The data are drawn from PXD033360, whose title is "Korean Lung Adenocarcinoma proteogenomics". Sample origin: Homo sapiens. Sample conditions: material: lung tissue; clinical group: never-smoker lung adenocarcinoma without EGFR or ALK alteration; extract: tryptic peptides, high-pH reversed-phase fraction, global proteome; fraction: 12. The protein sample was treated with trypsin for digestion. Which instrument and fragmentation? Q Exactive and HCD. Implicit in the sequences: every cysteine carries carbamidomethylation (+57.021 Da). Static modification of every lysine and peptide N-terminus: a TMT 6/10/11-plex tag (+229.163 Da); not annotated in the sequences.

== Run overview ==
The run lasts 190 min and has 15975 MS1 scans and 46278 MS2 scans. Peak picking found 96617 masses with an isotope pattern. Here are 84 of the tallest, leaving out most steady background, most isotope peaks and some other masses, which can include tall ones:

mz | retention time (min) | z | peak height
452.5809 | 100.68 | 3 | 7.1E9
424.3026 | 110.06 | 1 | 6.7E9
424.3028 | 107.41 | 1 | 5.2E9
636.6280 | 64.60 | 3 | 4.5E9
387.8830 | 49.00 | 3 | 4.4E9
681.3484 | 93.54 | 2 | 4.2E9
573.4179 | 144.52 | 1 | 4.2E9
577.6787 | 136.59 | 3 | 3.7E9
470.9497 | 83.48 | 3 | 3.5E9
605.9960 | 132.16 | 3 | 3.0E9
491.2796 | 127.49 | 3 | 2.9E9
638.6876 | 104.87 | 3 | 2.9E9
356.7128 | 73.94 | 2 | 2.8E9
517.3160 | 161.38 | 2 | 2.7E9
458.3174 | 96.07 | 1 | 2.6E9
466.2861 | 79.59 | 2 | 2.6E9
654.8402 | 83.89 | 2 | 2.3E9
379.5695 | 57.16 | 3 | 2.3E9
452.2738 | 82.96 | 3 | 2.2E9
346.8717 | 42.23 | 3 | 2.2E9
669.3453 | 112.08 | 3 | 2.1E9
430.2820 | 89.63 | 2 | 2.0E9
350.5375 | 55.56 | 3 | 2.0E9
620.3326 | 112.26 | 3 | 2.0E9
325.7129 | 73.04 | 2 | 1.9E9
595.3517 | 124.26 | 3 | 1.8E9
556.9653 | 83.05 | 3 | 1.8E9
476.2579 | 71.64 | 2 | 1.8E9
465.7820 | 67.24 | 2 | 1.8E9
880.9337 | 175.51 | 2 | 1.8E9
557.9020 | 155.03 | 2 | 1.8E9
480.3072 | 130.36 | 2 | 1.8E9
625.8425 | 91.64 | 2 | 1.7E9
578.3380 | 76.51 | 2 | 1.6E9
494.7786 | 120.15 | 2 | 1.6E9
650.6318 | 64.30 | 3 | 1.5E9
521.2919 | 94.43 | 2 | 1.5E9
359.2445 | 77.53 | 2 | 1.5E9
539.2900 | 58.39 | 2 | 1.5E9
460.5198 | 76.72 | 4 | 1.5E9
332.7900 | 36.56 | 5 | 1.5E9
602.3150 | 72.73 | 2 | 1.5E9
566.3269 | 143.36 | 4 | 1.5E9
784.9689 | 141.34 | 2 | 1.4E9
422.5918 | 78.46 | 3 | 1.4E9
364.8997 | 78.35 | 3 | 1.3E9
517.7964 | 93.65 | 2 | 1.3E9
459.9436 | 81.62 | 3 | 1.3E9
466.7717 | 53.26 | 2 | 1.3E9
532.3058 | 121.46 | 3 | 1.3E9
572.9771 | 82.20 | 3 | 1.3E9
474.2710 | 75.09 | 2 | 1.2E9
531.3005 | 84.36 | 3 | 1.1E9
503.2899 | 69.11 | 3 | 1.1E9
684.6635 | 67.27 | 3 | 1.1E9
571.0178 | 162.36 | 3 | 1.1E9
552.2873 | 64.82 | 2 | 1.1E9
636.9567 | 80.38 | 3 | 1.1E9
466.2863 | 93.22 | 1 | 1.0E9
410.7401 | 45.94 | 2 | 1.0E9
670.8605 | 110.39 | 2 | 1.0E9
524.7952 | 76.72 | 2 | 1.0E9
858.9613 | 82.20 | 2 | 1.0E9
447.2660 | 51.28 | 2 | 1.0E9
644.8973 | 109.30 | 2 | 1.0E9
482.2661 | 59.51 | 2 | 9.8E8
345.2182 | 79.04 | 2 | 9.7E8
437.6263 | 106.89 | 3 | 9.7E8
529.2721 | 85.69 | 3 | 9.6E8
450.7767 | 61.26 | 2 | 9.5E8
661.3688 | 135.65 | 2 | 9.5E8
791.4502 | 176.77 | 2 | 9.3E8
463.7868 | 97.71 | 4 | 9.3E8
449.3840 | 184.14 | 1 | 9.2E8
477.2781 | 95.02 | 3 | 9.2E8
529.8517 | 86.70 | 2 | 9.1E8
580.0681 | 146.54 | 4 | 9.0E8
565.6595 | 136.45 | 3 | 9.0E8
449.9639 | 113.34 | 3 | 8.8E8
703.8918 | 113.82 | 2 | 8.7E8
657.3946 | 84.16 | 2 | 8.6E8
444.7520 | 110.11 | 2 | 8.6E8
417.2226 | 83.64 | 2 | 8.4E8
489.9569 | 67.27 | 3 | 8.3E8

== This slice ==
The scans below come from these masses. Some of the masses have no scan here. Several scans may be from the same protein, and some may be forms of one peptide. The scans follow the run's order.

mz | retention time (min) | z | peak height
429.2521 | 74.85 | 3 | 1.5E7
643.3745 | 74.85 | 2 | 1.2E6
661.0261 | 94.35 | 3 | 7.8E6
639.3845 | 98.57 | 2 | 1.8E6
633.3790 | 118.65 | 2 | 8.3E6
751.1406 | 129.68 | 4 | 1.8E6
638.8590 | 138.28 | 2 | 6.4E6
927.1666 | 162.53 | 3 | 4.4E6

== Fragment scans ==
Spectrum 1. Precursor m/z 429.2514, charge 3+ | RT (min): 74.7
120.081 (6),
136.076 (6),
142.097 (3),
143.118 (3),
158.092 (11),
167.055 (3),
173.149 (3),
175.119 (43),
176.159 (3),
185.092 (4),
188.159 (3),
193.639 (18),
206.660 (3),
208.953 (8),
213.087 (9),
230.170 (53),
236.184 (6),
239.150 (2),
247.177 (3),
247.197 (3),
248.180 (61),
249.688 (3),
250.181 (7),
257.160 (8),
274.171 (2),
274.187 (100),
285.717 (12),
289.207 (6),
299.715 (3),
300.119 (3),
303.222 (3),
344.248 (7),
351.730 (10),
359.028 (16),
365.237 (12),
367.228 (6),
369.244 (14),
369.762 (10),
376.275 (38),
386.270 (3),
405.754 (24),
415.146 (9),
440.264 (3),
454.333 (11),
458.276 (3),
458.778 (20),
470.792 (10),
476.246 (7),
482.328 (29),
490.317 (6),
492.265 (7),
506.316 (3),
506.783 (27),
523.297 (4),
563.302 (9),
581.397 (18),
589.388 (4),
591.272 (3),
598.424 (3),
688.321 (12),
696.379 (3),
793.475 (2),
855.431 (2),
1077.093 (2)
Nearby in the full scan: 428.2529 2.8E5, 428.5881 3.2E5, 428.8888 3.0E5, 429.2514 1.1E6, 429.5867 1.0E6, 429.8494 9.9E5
Fragment matches: y2 (274.187), cleaved tag (230.170), y1 (175.119), b2-NH3 (482.328), b7++ (506.783), b5++ (405.754), b3-NH3 (581.397), b1++ (193.639), y6 (688.321), y1-NH3 (158.092), int(PD) (213.087), int(PDSD) (415.146), y2-NH3 (257.160), y4 (476.246), b2++ (250.181), int(PD-CO) (185.092), b3++ (299.715), b1 (386.270), b6-H2O++ (440.264), y5 (591.272), b3 (598.424), int(PDS) (300.119), b5-NH3 (793.475)
Rank 1: RLVPDSDVR (99%)

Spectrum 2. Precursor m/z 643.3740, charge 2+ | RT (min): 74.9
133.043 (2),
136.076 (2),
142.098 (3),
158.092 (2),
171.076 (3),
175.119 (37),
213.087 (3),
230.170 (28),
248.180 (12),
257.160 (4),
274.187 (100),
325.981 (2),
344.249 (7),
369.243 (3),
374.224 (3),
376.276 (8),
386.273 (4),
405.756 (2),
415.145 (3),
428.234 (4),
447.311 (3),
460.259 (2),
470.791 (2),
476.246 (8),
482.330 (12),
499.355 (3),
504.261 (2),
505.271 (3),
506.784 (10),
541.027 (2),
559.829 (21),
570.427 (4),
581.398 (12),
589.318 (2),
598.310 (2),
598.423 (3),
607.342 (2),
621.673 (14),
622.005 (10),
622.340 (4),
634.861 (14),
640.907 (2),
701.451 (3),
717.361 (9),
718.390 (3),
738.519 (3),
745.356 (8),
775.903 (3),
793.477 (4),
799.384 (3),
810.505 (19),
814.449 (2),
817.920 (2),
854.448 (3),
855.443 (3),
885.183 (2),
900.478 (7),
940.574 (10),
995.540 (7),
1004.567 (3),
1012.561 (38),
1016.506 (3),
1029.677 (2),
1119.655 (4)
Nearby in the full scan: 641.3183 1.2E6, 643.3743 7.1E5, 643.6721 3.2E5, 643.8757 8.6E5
The same neutral mass as scan 1, at another charge and at about the same time. The peaks in common include that scan's b1, b3, b5++, b7++, y1, y2 and y4.
Fragment matches: y2 (274.187), b7 (1012.561), y1 (175.119), cleaved tag (230.170), b5 (810.505), p-NH3++ (634.861), b3-NH3 (581.398), b2-NH3 (482.330), b7++ (506.784), y4 (476.246), b7-NH3 (995.540), y8 (900.478), b5-NH3 (793.477), b1 (386.273), y2-NH3 (257.160), a3 (570.427), b3 (598.423), int(PDSD) (415.145), int(PD) (213.087), b2 (499.355), y1-NH3 (158.092), b5++ (405.756)
Rank 1: RLVPDSDVR (98%)

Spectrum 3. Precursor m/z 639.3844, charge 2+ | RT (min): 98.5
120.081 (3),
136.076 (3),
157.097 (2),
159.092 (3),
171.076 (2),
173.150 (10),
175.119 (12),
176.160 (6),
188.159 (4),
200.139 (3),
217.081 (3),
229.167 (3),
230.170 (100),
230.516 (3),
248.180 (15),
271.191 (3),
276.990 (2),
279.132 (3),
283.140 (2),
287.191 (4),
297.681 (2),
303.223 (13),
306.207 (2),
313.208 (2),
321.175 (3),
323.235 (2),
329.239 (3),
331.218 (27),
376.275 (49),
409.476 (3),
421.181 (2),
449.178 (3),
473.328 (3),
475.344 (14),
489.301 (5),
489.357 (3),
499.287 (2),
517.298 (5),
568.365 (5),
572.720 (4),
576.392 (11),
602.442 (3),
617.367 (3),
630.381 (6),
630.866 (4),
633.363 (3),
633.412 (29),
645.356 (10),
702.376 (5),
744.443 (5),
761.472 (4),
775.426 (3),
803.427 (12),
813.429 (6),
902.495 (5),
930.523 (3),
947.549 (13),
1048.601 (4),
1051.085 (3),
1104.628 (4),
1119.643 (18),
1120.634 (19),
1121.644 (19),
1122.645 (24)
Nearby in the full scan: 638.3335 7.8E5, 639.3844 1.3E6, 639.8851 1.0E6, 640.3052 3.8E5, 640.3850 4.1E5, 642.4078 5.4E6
Fragment matches: cleaved tag (230.170), y1 (376.275), y4 (633.412), b1 (331.218), y2 (475.344), a1 (303.223), y6 (947.549), b5 (803.427), y3 (576.392), b3 (645.356), p-H2O++ (630.381), b4 (702.376), a2 (489.301), b6 (902.495), b2 (517.298), y5-NH3 (744.443), y5 (761.472), p-NH3++ (630.866), a5 (775.426), y6-NH3 (930.523), a3 (617.367), imm W (159.092), b2-H2O (499.287)
Rank 1: TWQGTVK (99%)

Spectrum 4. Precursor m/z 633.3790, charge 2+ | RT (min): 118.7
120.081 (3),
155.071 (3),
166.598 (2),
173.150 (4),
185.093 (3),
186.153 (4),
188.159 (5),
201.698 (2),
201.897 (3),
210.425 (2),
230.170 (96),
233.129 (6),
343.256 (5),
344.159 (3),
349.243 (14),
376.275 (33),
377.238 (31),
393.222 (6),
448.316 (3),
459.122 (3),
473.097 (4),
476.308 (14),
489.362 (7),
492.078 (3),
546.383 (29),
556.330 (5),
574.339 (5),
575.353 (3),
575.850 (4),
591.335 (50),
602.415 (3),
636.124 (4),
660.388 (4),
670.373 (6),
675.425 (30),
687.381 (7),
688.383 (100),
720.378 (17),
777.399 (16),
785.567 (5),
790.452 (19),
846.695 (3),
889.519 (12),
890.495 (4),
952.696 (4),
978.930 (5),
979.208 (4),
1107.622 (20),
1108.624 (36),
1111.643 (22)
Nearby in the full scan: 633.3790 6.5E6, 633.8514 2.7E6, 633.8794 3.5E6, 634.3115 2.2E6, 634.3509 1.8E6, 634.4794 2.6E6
Fragment matches: cleaved tag (230.170), b3 (591.335), y1 (376.275), b1 (377.238), y4 (675.425), y3 (546.383), y5 (790.452), b4 (720.378), b5 (777.399), b2 (476.308), a1 (349.243), y6 (889.519), y2 (489.362), a2 (448.316), imm F (120.081)
Rank 1: FVDEGIK (65%); or FVDEGLK (30%)

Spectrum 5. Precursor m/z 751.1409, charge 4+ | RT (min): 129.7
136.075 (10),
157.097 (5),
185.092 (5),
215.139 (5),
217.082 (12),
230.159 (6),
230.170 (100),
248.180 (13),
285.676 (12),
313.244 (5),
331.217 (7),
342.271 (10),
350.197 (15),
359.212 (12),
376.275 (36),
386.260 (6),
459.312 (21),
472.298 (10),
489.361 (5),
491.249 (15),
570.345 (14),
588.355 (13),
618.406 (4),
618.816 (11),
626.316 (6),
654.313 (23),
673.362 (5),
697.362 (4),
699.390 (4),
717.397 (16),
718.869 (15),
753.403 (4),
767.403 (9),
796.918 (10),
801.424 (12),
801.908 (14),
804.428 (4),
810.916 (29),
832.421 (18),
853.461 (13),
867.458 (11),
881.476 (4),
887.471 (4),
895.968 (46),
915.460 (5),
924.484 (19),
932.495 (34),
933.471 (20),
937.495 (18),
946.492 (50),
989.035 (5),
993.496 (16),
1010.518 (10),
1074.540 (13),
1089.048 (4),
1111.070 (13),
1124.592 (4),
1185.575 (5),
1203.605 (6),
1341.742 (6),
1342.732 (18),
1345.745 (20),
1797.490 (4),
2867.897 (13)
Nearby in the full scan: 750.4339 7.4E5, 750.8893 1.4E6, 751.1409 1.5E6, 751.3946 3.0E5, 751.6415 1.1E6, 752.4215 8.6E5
Fragment matches: cleaved tag (230.170), b15++ (946.492), b14++ (895.968), y1 (376.275), b12++ (810.916), b3 (654.313), y2-CH4SO (459.312), y6-CH4SO (933.471), y5-CH4SO (832.421), b15-H2O++ (937.495), y4-CH4SO (717.397), b6 (993.496), b2 (491.249), b12-H2O++ (801.908), y3-CH4SO (588.355), b18++ (1111.070), b13++ (867.458), b8++ (618.816), imm Y (136.075), b11++ (767.403), b1 (331.217), a3 (626.316)
Rank 1: TCYPLESRPSLSLGTITDEEM[+15.9949]K (90%)

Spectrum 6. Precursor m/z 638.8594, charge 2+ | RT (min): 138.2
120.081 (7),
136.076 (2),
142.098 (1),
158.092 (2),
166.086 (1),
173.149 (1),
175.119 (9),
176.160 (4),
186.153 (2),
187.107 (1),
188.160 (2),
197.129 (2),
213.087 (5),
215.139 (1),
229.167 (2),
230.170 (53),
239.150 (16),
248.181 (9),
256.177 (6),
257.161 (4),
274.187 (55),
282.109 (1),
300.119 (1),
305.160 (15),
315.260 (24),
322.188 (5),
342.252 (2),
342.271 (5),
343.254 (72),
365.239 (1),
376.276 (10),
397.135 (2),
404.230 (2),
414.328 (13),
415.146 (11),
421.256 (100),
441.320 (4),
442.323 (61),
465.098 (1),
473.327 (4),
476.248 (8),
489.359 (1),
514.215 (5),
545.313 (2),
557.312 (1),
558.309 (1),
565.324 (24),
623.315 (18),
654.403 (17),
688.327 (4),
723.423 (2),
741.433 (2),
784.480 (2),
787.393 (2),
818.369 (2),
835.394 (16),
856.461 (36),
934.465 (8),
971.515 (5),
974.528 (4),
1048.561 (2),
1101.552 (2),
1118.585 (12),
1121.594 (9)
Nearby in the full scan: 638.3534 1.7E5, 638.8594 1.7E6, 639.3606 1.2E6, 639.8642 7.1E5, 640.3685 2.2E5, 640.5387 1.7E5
Fragment matches: y3 (421.256), b1 (343.254), b2 (442.323), cleaved tag (230.170), b6 (856.461), a1 (315.260), y5 (623.315), b4 (654.403), y7 (835.394), y2-NH3 (305.160), a2 (414.328), int(PDSD) (415.146), y8 (934.465), imm F (120.081), int(VR) (256.177), y2 (322.188), int(PD) (213.087), int(PDSDV) (514.215), b5 (741.433), y7-NH3 (818.369), y3-NH3 (404.230), int(VP) (197.129), b5-H2O (723.423), int(PDS) (300.119), y1 (166.086), int(PDS-H2O) (282.109)
Rank 1: LVPDSDVRF (99%)

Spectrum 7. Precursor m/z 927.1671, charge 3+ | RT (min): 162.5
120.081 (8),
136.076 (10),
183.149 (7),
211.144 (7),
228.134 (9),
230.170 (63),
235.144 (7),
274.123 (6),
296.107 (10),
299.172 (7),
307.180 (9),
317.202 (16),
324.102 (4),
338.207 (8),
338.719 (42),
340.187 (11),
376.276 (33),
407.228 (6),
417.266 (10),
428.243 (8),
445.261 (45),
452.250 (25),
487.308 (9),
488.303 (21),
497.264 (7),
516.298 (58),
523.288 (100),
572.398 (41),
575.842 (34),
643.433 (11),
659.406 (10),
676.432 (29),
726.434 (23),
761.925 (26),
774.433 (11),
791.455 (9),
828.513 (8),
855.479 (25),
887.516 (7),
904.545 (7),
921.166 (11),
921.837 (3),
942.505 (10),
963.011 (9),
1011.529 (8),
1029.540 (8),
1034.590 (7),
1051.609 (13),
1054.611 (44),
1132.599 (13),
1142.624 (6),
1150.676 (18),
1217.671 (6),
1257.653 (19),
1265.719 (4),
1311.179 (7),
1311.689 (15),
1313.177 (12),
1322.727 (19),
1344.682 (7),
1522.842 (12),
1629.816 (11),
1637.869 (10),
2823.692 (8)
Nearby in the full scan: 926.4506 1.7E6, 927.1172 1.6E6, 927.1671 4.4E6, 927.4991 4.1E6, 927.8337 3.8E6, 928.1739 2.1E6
Fragment matches: cleaved tag (230.170), b3 (516.298), b2 (445.261), y4++ (338.719), y8++ (575.842), y1 (376.276), y4 (676.432), y12++ (761.925), b6 (855.479), b5 (726.434), a3 (488.303), y10 (1322.727), b10 (1257.653), y8 (1150.676), b1 (317.202), y19++ (1132.599), y7 (1051.609), y12 (1522.842), p-H2O+++ (921.166), int(PLE) (340.187), y5-NH3 (774.433), b14 (1629.816), y13 (1637.869), y4-NH3 (659.406), a2 (417.266), b7 (942.505), y16++ (963.011), y5 (791.455), b8-H2O (1011.529), imm F (120.081), b8 (1029.540), int(PL) (211.144), y7-NH3 (1034.590), int(PL-CO) (183.149), b11 (1344.682), y6-NH3 (887.516), y6 (904.545), b9 (1142.624)
Rank 1: SQAPLESSLDSLGDVFLDSGRK (99%)

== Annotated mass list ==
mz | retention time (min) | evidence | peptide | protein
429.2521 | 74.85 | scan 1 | RLVPDSDVR | HK1
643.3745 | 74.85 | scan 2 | RLVPDSDVR | HK1
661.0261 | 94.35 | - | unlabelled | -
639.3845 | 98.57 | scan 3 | TWQGTVK | IFT140
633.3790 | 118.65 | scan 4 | FVDEGIK (I or L uncertain) | IFT140 (or a close relative)
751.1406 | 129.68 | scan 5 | TCYPLESRPSLSLGTITDEEM[+15.9949]K | NUMA1
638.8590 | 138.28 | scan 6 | LVPDSDVRF | HK1
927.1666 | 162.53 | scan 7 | SQAPLESSLDSLGDVFLDSGRK | NUMA1

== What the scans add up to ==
- Scans 1, 2 and 6: 2 peptides of Hexokinase-1 (HK1, P19367). These scans cover residues 433-442 of its 917 residues.
- Scans 3 and 4: 2 peptides of Intraflagellar transport protein 140 homolog (IFT140, Q96RY7). These scans cover residues 506-512 and 638-644 of its 1462 residues. 1 of the peptides could also come from a close relative.
- Scans 5 and 7: 2 peptides of Nuclear mitotic apparatus protein 1 (NUMA1, Q14980). These scans cover residues 1782-1803 and 1936-1957 of its 2115 residues.